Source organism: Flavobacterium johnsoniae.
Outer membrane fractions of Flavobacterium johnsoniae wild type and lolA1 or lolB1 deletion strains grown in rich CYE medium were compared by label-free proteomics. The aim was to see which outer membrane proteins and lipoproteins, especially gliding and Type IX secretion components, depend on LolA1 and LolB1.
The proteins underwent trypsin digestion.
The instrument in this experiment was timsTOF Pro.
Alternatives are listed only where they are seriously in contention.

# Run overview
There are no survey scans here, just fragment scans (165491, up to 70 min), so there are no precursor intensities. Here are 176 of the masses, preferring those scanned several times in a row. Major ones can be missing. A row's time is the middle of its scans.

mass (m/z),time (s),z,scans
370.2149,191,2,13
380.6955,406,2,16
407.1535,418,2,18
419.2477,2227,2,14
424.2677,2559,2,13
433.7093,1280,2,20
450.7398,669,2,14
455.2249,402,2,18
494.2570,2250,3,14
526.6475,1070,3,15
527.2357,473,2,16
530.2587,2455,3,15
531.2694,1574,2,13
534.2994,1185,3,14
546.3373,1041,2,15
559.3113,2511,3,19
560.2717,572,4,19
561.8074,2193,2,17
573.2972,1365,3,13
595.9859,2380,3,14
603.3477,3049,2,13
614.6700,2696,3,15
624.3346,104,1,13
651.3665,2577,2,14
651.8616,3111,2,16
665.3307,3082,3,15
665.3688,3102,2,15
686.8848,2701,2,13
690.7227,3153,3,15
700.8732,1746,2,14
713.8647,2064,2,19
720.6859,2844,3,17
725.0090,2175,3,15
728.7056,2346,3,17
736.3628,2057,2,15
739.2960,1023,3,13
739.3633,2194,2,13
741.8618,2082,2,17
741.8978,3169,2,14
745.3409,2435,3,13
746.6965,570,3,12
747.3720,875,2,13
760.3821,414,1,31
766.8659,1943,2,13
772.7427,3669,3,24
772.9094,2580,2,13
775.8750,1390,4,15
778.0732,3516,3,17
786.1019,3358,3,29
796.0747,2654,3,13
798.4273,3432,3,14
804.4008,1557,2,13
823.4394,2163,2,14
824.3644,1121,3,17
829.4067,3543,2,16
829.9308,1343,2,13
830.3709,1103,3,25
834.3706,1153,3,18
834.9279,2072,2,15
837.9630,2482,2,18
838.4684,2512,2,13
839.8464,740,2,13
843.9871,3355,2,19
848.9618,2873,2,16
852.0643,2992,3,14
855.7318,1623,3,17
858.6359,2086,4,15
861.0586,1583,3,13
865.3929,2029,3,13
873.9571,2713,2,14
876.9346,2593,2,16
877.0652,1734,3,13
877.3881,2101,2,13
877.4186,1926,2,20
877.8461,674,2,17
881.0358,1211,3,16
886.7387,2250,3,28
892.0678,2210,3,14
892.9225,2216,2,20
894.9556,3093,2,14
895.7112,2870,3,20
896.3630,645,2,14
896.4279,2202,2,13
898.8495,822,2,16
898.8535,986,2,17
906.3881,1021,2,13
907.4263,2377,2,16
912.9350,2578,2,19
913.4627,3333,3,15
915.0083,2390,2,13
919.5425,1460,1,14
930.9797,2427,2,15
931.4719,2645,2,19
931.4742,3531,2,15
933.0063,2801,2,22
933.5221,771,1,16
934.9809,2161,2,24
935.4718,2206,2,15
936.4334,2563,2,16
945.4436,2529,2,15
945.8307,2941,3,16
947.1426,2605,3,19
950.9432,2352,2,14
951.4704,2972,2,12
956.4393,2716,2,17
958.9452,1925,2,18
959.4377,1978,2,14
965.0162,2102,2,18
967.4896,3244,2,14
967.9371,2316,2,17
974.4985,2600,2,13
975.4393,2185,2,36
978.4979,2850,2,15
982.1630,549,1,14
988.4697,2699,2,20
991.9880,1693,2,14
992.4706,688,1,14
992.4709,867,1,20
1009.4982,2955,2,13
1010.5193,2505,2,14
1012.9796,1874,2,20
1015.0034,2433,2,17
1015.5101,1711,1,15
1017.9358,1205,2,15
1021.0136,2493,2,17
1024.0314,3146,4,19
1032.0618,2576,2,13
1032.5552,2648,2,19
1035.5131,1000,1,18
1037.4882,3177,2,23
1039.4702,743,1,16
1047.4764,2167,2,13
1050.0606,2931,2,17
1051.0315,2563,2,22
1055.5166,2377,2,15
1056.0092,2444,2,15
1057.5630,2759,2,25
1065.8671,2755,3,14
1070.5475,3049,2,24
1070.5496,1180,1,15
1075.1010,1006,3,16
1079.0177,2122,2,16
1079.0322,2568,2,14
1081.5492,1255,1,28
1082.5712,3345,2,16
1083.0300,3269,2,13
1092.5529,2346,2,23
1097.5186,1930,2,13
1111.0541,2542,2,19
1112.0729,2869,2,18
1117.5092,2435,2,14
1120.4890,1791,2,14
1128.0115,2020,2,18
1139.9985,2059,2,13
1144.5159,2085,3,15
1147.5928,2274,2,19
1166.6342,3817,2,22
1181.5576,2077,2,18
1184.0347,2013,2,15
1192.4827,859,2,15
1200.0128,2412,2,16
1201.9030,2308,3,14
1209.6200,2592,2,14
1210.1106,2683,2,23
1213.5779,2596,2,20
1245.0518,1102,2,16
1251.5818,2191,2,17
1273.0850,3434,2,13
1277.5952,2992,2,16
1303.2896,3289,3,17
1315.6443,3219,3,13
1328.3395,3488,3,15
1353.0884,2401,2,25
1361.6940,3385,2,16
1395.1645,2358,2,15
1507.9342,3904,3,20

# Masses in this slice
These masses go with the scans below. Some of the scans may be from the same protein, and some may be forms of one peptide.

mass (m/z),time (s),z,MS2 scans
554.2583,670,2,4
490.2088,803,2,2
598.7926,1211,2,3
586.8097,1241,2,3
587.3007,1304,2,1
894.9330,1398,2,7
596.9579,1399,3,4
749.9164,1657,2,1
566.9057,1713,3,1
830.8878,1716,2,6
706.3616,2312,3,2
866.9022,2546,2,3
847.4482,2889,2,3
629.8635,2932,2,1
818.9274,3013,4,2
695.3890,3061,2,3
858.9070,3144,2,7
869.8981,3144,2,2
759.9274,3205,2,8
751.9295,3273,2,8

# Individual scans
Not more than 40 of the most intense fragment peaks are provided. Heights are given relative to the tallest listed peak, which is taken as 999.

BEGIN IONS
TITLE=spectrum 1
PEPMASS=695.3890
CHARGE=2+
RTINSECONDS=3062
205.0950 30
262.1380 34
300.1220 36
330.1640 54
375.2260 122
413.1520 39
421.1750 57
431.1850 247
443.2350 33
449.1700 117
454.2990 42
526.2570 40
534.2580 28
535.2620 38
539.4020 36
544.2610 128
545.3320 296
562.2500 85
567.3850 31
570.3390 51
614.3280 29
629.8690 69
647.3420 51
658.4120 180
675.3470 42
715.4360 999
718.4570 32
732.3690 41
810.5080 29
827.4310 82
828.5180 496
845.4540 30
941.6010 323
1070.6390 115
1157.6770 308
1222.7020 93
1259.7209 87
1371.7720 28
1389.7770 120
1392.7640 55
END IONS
Match: MTSELLGLGLLDK (99%)
Source protein: Xaa-Pro aminopeptidase (SAMN05444388_109128, A0A1M5S5B0)
What each peak is: 262.1380 y2, 375.2260 y3, 545.3320 y5, 658.4120 y6, 715.4360 y7, 828.5180 y8, 941.6010 y9, 1070.6390 y10, 1157.6770 y11, 629.8690 y12 2+, 449.1700 b4, 562.2500 b5, 675.3470 b6, 732.3690 b7, 845.4540 b8, 810.5080 y8-H2O, 570.3390 y11-H2O 2+, 827.4310 b8-H2O, 421.1750 a4, 534.2580 a5, 647.3420 a6, 330.1640 int SEL

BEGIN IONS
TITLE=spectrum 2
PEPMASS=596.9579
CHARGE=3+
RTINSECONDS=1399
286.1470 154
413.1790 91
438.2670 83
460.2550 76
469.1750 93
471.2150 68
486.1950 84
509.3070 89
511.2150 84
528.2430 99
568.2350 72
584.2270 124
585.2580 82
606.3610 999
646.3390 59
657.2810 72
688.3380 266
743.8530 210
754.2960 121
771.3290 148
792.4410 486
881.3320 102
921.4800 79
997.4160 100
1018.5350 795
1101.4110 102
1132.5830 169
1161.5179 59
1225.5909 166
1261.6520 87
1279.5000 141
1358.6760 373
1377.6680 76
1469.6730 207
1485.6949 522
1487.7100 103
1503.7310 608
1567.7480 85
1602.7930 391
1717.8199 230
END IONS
Match: ADVQNENPEWPAYKK (99%)
Source protein: Xaa-Pro aminopeptidase (SAMN05444388_109128, A0A1M5S5B0)
What each peak is: 438.2670 y3, 509.3070 y4, 606.3610 y5, 792.4410 y6, 921.4800 y7, 1018.5350 y8, 1132.5830 y9, 688.3380 y11 2+, 1503.7310 y12, 1602.7930 y13, 1717.8199 y14, 528.2430 b5, 657.2810 b6, 771.3290 b7, 997.4160 b9, 1485.6949 y12-H2O, 743.8530 y12-NH3 2+, 511.2150 b5-NH3, 754.2960 b7-NH3, 413.1790 int PEW, 460.2550 int PAYK, 486.1950 int QNEN

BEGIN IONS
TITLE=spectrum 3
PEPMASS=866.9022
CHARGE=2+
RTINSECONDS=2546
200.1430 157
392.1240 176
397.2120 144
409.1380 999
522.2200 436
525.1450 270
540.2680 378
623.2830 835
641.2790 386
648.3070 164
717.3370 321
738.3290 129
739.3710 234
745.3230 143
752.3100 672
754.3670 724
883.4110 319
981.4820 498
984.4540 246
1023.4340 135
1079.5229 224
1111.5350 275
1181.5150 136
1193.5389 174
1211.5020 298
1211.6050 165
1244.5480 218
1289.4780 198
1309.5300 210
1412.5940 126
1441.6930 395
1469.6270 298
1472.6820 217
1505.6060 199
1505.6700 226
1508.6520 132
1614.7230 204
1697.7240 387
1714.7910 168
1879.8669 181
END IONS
Match: NIPVEADEIETLM[Oxidation]NE (90%)
Source protein: Xaa-Pro aminopeptidase (SAMN05444388_109128, A0A1M5S5B0)
What each peak is: 409.1380 y3, 522.2200 y4, 752.3100 y6, 1309.5300 y11, 1505.6700 y13, 739.3710 b7, 981.4820 b9, 200.1430 a2, 641.2790 int PVEADE

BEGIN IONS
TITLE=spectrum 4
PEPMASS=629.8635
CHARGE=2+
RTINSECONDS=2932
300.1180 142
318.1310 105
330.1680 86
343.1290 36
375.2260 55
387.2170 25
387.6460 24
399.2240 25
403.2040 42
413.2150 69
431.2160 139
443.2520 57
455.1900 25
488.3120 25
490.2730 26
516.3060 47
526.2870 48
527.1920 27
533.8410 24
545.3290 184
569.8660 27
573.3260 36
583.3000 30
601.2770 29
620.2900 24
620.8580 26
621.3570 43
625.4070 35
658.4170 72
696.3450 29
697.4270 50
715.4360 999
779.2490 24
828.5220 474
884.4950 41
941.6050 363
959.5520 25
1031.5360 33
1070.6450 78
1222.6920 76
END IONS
Against scan 1, this peptide measures about 131.05 Da lighter. Shared peaks include that scan's y3, y5, y6, y7, y8, y9 and y10.
Match: TSELLGLGLLDK (99%)
Source protein: Xaa-Pro aminopeptidase (SAMN05444388_109128, A0A1M5S5B0)
What each peak is: 375.2260 y3, 488.3120 y4, 545.3290 y5, 658.4170 y6, 715.4360 y7, 828.5220 y8, 941.6050 y9, 1070.6450 y10, 318.1310 b3, 431.2160 b4, 697.4270 y7-H2O, 300.1180 b3-H2O, 526.2870 b5-H2O, 620.8580 precursor-H2O 2+, 621.3570 precursor-NH3 2+, 330.1680 int SEL, 399.2240 int GLLD, 443.2520 int SELL

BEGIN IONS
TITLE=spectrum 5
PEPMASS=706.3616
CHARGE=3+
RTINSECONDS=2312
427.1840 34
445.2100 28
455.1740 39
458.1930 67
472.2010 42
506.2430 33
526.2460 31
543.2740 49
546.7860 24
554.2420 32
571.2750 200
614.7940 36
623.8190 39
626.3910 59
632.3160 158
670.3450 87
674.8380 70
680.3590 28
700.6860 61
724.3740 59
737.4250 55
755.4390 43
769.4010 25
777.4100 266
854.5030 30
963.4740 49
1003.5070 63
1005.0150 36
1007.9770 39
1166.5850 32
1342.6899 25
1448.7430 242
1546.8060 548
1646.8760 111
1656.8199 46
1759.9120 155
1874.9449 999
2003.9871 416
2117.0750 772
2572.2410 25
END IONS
Match: LEDNVVVQEKGEPFNLMR (99%)
Source protein: Xaa-Pro aminopeptidase (SAMN05444388_109128, A0A1M5S5B0)
What each peak is: 680.3590 y5, 777.4100 y6, 963.4740 y8, 674.8380 y11 2+, 724.3740 y12 2+, 1546.8060 y13, 1759.9120 y15, 1874.9449 y16, 2003.9871 y17, 472.2010 b4, 571.2750 b5, 670.3450 b6, 769.4010 b7, 445.2100 y7-NH3 2+, 455.1740 b4-NH3, 554.2420 b5-NH3, 543.2740 a5, 700.6860 precursor-NH3 3+, 2117.0750 precursor, 506.2430 int FNLM

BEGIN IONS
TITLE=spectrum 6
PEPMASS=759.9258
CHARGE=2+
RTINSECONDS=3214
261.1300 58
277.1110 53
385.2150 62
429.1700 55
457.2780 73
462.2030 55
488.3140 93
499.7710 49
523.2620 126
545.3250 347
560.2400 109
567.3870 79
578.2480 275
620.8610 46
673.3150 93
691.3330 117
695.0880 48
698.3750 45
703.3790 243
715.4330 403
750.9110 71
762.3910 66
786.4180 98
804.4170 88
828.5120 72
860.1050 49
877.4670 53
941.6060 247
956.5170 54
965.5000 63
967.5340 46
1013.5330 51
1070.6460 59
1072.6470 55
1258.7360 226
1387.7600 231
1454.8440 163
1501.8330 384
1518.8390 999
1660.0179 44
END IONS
Relative to scan 1, the neutral mass is about 129.07 Da heavier. The peaks in common include that scan's y5, y7, y8, y9 and y10. Moved by the same mass: that scan's b4 to 578.2480 (b5 here), b5 to 691.3330 (b6 here), b6 to 804.4170 (b7 here).
Match: IM[Oxidation]TSELLGLGLLDK (99%)
Source protein: Xaa-Pro aminopeptidase (SAMN05444388_109128, A0A1M5S5B0)
What each peak is: 488.3140 y4, 545.3250 y5, 715.4330 y7, 828.5120 y8, 941.6060 y9, 1070.6460 y10, 1258.7360 y12, 703.3790 y13 2+, 261.1300 b2, 578.2480 b5, 691.3330 b6, 804.4170 b7, 620.8610 y12-H2O 2+, 1387.7600 y13-H2O, 560.2400 b5-H2O, 673.3150 b6-H2O, 786.4180 b7-H2O, 956.5170 b9-H2O, 1013.5330 b10-H2O, 750.9110 precursor-H2O 2+, 1518.8390 precursor

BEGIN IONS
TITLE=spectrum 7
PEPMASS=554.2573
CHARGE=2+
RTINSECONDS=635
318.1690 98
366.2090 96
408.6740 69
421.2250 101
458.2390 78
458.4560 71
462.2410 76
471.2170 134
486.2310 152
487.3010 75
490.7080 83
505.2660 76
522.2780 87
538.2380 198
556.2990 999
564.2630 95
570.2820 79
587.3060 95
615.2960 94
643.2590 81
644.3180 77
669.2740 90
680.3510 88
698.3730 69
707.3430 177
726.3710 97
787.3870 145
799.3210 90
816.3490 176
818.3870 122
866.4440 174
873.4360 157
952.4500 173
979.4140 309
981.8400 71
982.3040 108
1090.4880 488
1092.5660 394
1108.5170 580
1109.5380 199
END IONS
Match: KYFMHGTSH (99%)
Source protein: Xaa-Pro aminopeptidase (SAMN05444388_109128, A0A1M5S5B0)
What each peak is: 538.2380 y5, 669.2740 y6, 816.3490 y7, 408.6740 y7 2+, 979.4140 y8, 570.2820 b4, 707.3430 b5, 952.4500 b8, 421.2250 b3-H2O

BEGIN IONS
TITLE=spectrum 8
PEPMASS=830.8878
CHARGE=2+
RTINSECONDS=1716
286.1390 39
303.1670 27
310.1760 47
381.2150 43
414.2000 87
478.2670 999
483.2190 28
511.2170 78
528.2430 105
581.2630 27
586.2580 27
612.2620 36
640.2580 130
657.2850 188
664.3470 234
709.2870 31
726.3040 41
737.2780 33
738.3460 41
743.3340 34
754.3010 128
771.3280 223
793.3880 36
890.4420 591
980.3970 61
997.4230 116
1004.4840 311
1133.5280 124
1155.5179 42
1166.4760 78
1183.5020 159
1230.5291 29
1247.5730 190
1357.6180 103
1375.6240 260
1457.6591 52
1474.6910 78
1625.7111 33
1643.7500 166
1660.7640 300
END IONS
Compared with scan 2, the neutral mass is about 128.09 Da lighter. Recurring here: scan 2's b5, b6, b7 and b9. Shifted by that mass: that scan's y3 to 310.1760 (y2 here), y4 to 381.2150 (y3 here), y5 to 478.2670 (y4 here), y6 to 664.3470 (y5 here), y7 to 793.3880 (y6 here).
Match: ADVQNENPEWPAYK (99%)
Source protein: Xaa-Pro aminopeptidase (SAMN05444388_109128, A0A1M5S5B0)
What each peak is: 310.1760 y2, 381.2150 y3, 478.2670 y4, 664.3470 y5, 793.3880 y6, 890.4420 y7, 1004.4840 y8, 1133.5280 y9, 1247.5730 y10, 1375.6240 y11, 1474.6910 y12, 286.1390 b3, 414.2000 b4, 528.2430 b5, 657.2850 b6, 771.3280 b7, 997.4230 b9, 1183.5020 b10, 1357.6180 y11-H2O, 1457.6591 y12-NH3, 511.2170 b5-NH3, 640.2580 b6-NH3, 754.3010 b7-NH3, 980.3970 b9-NH3, 1166.4760 b10-NH3, 743.3340 a7, 1660.7640 precursor

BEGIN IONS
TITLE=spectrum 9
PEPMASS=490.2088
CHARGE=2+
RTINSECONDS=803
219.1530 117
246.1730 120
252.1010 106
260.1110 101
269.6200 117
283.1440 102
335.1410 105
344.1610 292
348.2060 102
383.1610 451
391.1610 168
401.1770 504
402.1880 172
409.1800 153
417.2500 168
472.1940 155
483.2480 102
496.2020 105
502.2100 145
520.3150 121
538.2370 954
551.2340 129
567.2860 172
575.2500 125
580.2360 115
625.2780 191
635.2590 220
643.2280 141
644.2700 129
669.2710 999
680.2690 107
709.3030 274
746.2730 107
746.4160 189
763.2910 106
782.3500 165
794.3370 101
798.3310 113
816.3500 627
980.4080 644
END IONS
Against scan 7, this peptide measures about 128.10 Da lighter. Recurring here: that scan's y5, y6 and y7.
Match: YFMHGTSH (99%)
Source protein: Xaa-Pro aminopeptidase (SAMN05444388_109128, A0A1M5S5B0)
What each peak is: 344.1610 y3, 401.1770 y4, 538.2370 y5, 269.6200 y5 2+, 669.2710 y6, 335.1410 y6 2+, 816.3500 y7, 383.1610 y4-H2O, 798.3310 y7-H2O, 283.1440 a2

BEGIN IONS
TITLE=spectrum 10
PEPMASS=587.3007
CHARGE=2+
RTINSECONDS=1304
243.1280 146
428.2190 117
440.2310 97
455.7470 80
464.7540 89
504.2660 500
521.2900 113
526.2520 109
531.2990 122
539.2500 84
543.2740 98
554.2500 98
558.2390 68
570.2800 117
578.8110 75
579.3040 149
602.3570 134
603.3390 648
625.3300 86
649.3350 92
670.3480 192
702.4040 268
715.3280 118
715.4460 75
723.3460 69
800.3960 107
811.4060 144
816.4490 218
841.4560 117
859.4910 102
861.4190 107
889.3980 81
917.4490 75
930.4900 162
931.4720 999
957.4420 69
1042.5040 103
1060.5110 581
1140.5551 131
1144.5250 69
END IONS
Compared with scan 5, this peptide measures about 943.48 Da lighter. Shared peaks include that scan's b6. Shifted by that mass: scan 5's y13 to 603.3390 (y5 here), y15 to 816.4490 (y7 here), y16 to 931.4720 (y8 here), y17 to 1060.5110 (y9 here).
Match: LEDNVVVQ[Deamidated]EK (95%)
Source protein: Xaa-Pro aminopeptidase (SAMN05444388_109128, A0A1M5S5B0)
What each peak is: 504.2660 y4, 603.3390 y5, 702.4040 y6, 816.4490 y7, 931.4720 y8, 1060.5110 y9, 670.3480 b6, 1042.5040 y9-H2O, 554.2500 b5-NH3

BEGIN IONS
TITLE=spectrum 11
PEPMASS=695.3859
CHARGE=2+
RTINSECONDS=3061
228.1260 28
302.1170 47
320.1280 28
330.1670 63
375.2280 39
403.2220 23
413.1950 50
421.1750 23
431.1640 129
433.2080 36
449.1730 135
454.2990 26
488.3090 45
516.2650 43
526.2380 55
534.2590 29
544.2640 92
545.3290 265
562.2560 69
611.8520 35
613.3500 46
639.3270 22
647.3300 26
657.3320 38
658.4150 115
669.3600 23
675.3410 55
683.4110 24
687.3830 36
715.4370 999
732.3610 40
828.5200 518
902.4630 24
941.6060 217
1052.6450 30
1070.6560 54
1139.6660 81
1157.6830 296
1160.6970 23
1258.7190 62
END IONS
The same precursor as scan 1 and at about the same time. The peaks in common include that scan's y3, y5, y6, y7, y8, y9, y10 and y11.
Match: MTSELLGLGLLDK (99%)
Source protein: Xaa-Pro aminopeptidase (SAMN05444388_109128, A0A1M5S5B0)
What each peak is: 375.2280 y3, 488.3090 y4, 545.3290 y5, 658.4150 y6, 715.4370 y7, 828.5200 y8, 941.6060 y9, 1070.6560 y10, 1157.6830 y11, 1258.7190 y12, 320.1280 b3, 449.1730 b4, 562.2560 b5, 675.3410 b6, 732.3610 b7, 902.4630 b9, 1052.6450 y10-H2O, 1139.6660 y11-H2O, 302.1170 b3-H2O, 431.1640 b4-H2O, 657.3320 b6-H2O, 421.1750 a4, 534.2590 a5, 330.1670 int SEL

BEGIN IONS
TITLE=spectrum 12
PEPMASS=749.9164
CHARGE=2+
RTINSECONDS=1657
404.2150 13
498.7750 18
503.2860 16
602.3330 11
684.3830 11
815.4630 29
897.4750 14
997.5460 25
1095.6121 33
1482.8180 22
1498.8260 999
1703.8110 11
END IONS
Match: GIRLEDNVVVQEK (90%)
Source protein: Xaa-Pro aminopeptidase (SAMN05444388_109128, A0A1M5S5B0)
What each peak is: 404.2150 y3, 503.2860 y4, 815.4630 y7, 897.4750 b8, 498.7750 b9 2+, 1095.6121 b10, 684.3830 y6-NH3, 1498.8260 precursor

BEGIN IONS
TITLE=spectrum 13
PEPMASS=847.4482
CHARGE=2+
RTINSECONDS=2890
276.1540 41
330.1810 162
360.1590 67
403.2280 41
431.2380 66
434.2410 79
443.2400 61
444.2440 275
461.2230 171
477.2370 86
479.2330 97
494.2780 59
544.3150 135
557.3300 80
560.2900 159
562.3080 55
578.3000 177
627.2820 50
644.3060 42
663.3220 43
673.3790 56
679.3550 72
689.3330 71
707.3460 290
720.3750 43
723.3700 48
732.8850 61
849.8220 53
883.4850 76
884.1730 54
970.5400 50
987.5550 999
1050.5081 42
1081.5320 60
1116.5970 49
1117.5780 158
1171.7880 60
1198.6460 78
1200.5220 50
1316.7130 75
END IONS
Match: MVFTVEPGIYIPAEK (99%)
Source protein: Xaa-Pro aminopeptidase (SAMN05444388_109128, A0A1M5S5B0)
What each peak is: 276.1540 y2, 444.2440 y4, 557.3300 y5, 987.5550 y9, 494.2780 y9 2+, 1116.5970 y10, 1316.7130 y12, 479.2330 b4, 578.3000 b5, 707.3460 b6, 970.5400 y9-NH3, 1198.6460 y11-NH3, 461.2230 b4-H2O, 560.2900 b5-H2O, 689.3330 b6-H2O, 477.2370 int FTVE, 544.3150 int PGIYI

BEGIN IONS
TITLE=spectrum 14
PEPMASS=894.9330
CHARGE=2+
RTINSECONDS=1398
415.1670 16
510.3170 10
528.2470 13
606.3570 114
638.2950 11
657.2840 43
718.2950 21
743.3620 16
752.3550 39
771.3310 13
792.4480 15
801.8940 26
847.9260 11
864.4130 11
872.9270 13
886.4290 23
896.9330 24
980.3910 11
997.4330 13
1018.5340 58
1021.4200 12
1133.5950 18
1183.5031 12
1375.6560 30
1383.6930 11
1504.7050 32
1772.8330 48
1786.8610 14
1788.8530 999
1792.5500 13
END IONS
Same neutral mass as scan 2, in a different charge state and at about the same time. The peaks in common include scan 2's b5, b6, b7, b9, y5, y6 and y8.
Match: ADVQNENPEWPAYKK (99%)
Source protein: Xaa-Pro aminopeptidase (SAMN05444388_109128, A0A1M5S5B0)
What each peak is: 606.3570 y5, 792.4480 y6, 1018.5340 y8, 1375.6560 y11, 752.3550 y12 2+, 801.8940 y13 2+, 528.2470 b5, 657.2840 b6, 771.3310 b7, 997.4330 b9, 1183.5031 b10, 743.3620 y12-H2O 2+, 980.3910 b9-NH3, 886.4290 precursor-NH3 2+, 1788.8530 precursor

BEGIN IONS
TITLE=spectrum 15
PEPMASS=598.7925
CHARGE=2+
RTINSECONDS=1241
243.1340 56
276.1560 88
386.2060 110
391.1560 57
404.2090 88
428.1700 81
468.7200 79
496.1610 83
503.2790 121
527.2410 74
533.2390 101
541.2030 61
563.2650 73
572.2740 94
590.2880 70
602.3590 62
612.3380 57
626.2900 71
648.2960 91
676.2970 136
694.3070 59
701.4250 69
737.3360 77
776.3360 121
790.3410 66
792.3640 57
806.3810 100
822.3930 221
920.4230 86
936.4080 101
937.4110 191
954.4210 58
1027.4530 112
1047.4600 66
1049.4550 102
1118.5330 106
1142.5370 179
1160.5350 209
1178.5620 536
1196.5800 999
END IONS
Match: LEDNVVVQEK + an aluminium ion in place of three protons (+23.958 Da) (site open) (90%)
Source protein: Xaa-Pro aminopeptidase (SAMN05444388_109128, A0A1M5S5B0)
What each peak is: 276.1560 y2, 404.2090 y3, 503.2790 y4, 602.3590 y5, 701.4250 y6, 243.1340 b2, 496.1610 b4, 694.3070 b6, 386.2060 y3-H2O, 937.4110 y8-NH3, 468.7200 y8-H2O 2+, 533.2390 y9-H2O 2+, 676.2970 b6-H2O, 776.3360 b7-NH3, 590.2880 precursor-NH3 2+, 1196.5800 precursor

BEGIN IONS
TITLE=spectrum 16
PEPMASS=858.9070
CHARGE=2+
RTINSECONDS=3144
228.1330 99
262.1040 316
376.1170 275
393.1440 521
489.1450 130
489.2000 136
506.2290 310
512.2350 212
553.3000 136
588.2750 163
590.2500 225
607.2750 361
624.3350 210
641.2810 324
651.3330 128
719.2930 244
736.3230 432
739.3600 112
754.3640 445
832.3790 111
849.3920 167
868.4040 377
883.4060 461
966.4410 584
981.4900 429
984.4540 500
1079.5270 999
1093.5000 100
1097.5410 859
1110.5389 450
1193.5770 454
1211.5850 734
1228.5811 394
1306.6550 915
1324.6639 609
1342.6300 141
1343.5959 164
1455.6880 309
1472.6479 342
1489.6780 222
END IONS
Compared with scan 3, the neutral mass is about 15.99 Da lighter. Shared peaks include that scan's b7 and b9. Moved by the same mass: scan 3's y3 to 393.1440, y4 to 506.2290, y6 to 736.3230, y13 to 1489.6780.
Match: NIPVEADEIETLMNE (99%)
Source protein: Xaa-Pro aminopeptidase (SAMN05444388_109128, A0A1M5S5B0)
What each peak is: 262.1040 y2, 393.1440 y3, 506.2290 y4, 607.2750 y5, 736.3230 y6, 849.3920 y7, 1489.6780 y13, 228.1330 b2, 553.3000 b5, 624.3350 b6, 739.3600 b7, 868.4040 b8, 981.4900 b9, 1110.5389 b10, 1211.5850 b11, 1324.6639 b12, 1455.6880 b13, 376.1170 y3-NH3, 489.2000 y4-NH3, 590.2500 y5-NH3, 719.2930 y6-NH3, 832.3790 y7-NH3, 1472.6479 y13-NH3, 1093.5000 b10-NH3, 1193.5770 b11-H2O, 1306.6550 b12-H2O, 512.2350 int PVEAD, 641.2810 int PVEADE

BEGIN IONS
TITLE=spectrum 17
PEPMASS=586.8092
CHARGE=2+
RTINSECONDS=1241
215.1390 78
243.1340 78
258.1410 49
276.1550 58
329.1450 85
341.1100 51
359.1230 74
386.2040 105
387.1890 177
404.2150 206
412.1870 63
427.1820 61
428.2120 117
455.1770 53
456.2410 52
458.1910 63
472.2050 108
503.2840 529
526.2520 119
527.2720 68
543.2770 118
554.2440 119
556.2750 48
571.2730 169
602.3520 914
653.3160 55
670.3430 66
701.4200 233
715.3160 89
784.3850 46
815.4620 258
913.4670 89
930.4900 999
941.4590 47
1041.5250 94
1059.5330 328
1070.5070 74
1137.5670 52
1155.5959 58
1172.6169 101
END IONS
Relative to scan 10, the neutral mass is about 0.98 Da lighter. The peaks in common include scan 10's b6. Shifted by that mass: scan 10's y4 to 503.2840, y5 to 602.3520, y6 to 701.4200, y7 to 815.4620, y8 to 930.4900.
Match: LEDNVVVQEK (99%)
Source protein: Xaa-Pro aminopeptidase (SAMN05444388_109128, A0A1M5S5B0)
What each peak is: 276.1550 y2, 404.2150 y3, 503.2840 y4, 602.3520 y5, 701.4200 y6, 815.4620 y7, 930.4900 y8, 1059.5330 y9, 243.1340 b2, 472.2050 b4, 571.2730 b5, 670.3430 b6, 386.2040 y3-H2O, 387.1890 y3-NH3, 913.4670 y8-NH3, 1041.5250 y9-H2O, 455.1770 b4-NH3, 554.2440 b5-NH3, 653.3160 b6-NH3, 215.1390 a2, 543.2770 a5, 1172.6169 precursor, 329.1450 int DNV, 341.1100 int EDN-H2O, 359.1230 int EDN, 428.2120 int DNVV, 458.1910 int EDNV

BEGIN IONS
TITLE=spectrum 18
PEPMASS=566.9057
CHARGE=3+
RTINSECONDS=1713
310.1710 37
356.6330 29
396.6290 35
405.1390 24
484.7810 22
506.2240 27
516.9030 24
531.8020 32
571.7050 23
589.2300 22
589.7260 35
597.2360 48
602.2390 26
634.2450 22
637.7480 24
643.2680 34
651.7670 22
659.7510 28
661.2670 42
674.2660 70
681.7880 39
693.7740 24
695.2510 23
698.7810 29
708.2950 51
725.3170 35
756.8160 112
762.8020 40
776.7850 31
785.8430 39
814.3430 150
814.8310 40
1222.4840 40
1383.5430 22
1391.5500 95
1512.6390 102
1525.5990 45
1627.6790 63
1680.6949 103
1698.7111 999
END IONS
Match: no peptide assigned

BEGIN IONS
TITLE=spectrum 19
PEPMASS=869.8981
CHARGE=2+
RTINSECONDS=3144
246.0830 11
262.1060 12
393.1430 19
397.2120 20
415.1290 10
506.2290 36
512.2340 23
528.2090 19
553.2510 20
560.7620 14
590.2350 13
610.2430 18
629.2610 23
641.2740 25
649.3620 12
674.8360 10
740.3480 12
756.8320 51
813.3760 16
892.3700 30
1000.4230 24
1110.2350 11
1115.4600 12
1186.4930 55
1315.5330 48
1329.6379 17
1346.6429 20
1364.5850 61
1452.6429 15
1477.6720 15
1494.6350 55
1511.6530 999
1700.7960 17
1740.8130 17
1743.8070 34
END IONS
Compared with scan 16, the neutral mass is about 21.98 Da heavier. Shared peaks include scan 16's y2, y3 and y4. Moved by the same mass: that scan's b12 to 1346.6429, b13 to 1477.6720, y13 to 1511.6530.
Match: NIPVEADEIETLMNE with a sodium ion in place of a proton (+21.982 Da); the site is not settled (90%)
Source protein: Xaa-Pro aminopeptidase (SAMN05444388_109128, A0A1M5S5B0)
What each peak is: 262.1060 y2, 393.1430 y3, 506.2290 y4, 1000.4230 y8, 1115.4600 y9, 1186.4930 y10, 1315.5330 y11, 1511.6530 y13, 1346.6429 b12, 1477.6720 b13, 1494.6350 y13-NH3, 1329.6379 b12-NH3, 512.2340 int PVEAD

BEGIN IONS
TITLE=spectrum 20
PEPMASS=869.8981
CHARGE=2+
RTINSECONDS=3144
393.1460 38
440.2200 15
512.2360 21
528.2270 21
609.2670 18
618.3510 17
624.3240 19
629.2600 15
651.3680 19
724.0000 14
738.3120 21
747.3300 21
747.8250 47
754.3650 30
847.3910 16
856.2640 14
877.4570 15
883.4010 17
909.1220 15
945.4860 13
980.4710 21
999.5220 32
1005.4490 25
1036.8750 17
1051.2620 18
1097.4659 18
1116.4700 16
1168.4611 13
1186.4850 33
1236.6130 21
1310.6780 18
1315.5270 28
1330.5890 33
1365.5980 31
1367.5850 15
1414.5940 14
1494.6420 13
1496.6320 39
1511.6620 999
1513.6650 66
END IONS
Match: NIPVEADEIETLMNE + a sodium ion in place of a proton (+21.982 Da) (site open) (40%)
Source protein: Xaa-Pro aminopeptidase (SAMN05444388_109128, A0A1M5S5B0), if the peptide is right
What each peak is: 629.2600 y5, 1186.4850 y10, 1315.5270 y11, 1414.5940 y12, 1511.6620 y13, 624.3240 b6, 1168.4611 y10-H2O, 1494.6420 y13-NH3, 512.2360 int PVEAD

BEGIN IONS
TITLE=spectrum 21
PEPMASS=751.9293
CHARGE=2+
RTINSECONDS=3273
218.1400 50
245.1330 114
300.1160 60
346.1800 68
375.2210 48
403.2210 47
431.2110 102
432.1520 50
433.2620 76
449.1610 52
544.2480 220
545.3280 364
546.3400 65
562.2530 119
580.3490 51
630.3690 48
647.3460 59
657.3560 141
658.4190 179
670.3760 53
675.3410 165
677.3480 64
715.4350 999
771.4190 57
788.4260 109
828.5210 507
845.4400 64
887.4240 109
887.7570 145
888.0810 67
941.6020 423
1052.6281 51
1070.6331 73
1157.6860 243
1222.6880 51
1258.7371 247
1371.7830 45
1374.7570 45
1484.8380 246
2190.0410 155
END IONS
Against scan 6, this peptide measures about 15.99 Da lighter. Shared peaks include that scan's y5, y7, y8, y9, y10 and y12. Shifted by that mass: scan 6's b2 to 245.1330, b5 to 562.2530, b6 to 675.3410, b7 to 788.4260.
Match: IMTSELLGLGLLDK (99%)
Source protein: Xaa-Pro aminopeptidase (SAMN05444388_109128, A0A1M5S5B0)
What each peak is: 375.2210 y3, 545.3280 y5, 658.4190 y6, 715.4350 y7, 828.5210 y8, 941.6020 y9, 1070.6331 y10, 1157.6860 y11, 1258.7371 y12, 245.1330 b2, 346.1800 b3, 562.2530 b5, 675.3410 b6, 788.4260 b7, 845.4400 b8, 1052.6281 y10-H2O, 544.2480 b5-H2O, 647.3460 a6, 431.2110 int TSEL

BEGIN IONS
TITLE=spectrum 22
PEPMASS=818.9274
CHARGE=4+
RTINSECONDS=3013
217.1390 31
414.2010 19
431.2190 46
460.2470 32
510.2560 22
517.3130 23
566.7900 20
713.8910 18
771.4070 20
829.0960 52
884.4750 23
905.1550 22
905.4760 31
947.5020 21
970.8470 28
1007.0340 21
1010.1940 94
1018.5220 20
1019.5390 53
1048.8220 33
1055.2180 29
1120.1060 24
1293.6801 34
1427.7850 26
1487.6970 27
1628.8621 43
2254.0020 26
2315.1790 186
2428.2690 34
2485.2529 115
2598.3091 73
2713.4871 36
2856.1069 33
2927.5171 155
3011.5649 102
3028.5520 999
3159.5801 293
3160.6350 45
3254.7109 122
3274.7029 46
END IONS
Relative to scan 21, the neutral mass is about 1769.84 Da heavier. Shifted by that mass: scan 21's y5 to 2315.1790 (y20 here), y6 to 2428.2690 (y21 here), y7 to 2485.2529 (y22 here), y8 to 2598.3091 (y23 here), y11 to 2927.5171 (y26 here).
Match: IMTSELLGLGLLDKADVQNENPEWPAYKK (90%)
Source protein: Xaa-Pro aminopeptidase (SAMN05444388_109128, A0A1M5S5B0)
What each peak is: 1018.5220 y8, 566.7900 y9 2+, 2315.1790 y20, 2428.2690 y21, 2485.2529 y22, 829.0960 y22 3+, 2598.3091 y23, 947.5020 y25 3+, 2927.5171 y26, 3028.5520 y27, 1010.1940 y27 3+, 3159.5801 y28, 3011.5649 y27-NH3, 217.1390 a2, 414.2010 int ADVQ

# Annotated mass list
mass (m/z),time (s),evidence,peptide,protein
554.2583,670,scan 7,KYFMHGTSH,Xaa-Pro aminopeptidase (A0A1M5S5B0)
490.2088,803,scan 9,YFMHGTSH,Xaa-Pro aminopeptidase (A0A1M5S5B0)
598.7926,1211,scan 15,LEDNVVVQEK with an aluminium ion in place of three protons (+23.958 Da); the site is not settled,Xaa-Pro aminopeptidase (A0A1M5S5B0)
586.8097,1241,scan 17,LEDNVVVQEK,Xaa-Pro aminopeptidase (A0A1M5S5B0)
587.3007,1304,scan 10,LEDNVVVQ[Deamidated]EK,Xaa-Pro aminopeptidase (A0A1M5S5B0)
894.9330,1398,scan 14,ADVQNENPEWPAYKK,Xaa-Pro aminopeptidase (A0A1M5S5B0)
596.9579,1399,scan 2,ADVQNENPEWPAYKK,Xaa-Pro aminopeptidase (A0A1M5S5B0)
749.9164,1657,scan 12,GIRLEDNVVVQEK,Xaa-Pro aminopeptidase (A0A1M5S5B0)
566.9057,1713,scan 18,unlabelled,-
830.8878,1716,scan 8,ADVQNENPEWPAYK,Xaa-Pro aminopeptidase (A0A1M5S5B0)
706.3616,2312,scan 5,LEDNVVVQEKGEPFNLMR,Xaa-Pro aminopeptidase (A0A1M5S5B0)
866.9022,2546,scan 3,NIPVEADEIETLM[Oxidation]NE,Xaa-Pro aminopeptidase (A0A1M5S5B0)
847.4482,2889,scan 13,MVFTVEPGIYIPAEK,Xaa-Pro aminopeptidase (A0A1M5S5B0)
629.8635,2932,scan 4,TSELLGLGLLDK,Xaa-Pro aminopeptidase (A0A1M5S5B0)
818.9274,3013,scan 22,IMTSELLGLGLLDKADVQNENPEWPAYKK,Xaa-Pro aminopeptidase (A0A1M5S5B0)
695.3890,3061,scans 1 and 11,MTSELLGLGLLDK,Xaa-Pro aminopeptidase (A0A1M5S5B0)
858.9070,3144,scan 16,NIPVEADEIETLMNE,Xaa-Pro aminopeptidase (A0A1M5S5B0)
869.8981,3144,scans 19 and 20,NIPVEADEIETLMNE + a sodium ion in place of a proton (+21.982 Da) (site open),Xaa-Pro aminopeptidase (A0A1M5S5B0)
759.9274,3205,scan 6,IM[Oxidation]TSELLGLGLLDK,Xaa-Pro aminopeptidase (A0A1M5S5B0)
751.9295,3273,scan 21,IMTSELLGLGLLDK,Xaa-Pro aminopeptidase (A0A1M5S5B0)

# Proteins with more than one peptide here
- Scans 1, 2, 3, 4, 5, 6, 7, 8, 9, 10, 11, 12, 13, 14, 15, 16, 17, 19, 21 and 22: 13 peptides of Xaa-Pro aminopeptidase (SAMN05444388_109128, A0A1M5S5B0). These scans cover residues 323-359, 379-393 and 395-430 of its 430 residues. Scan 20 may belong here too.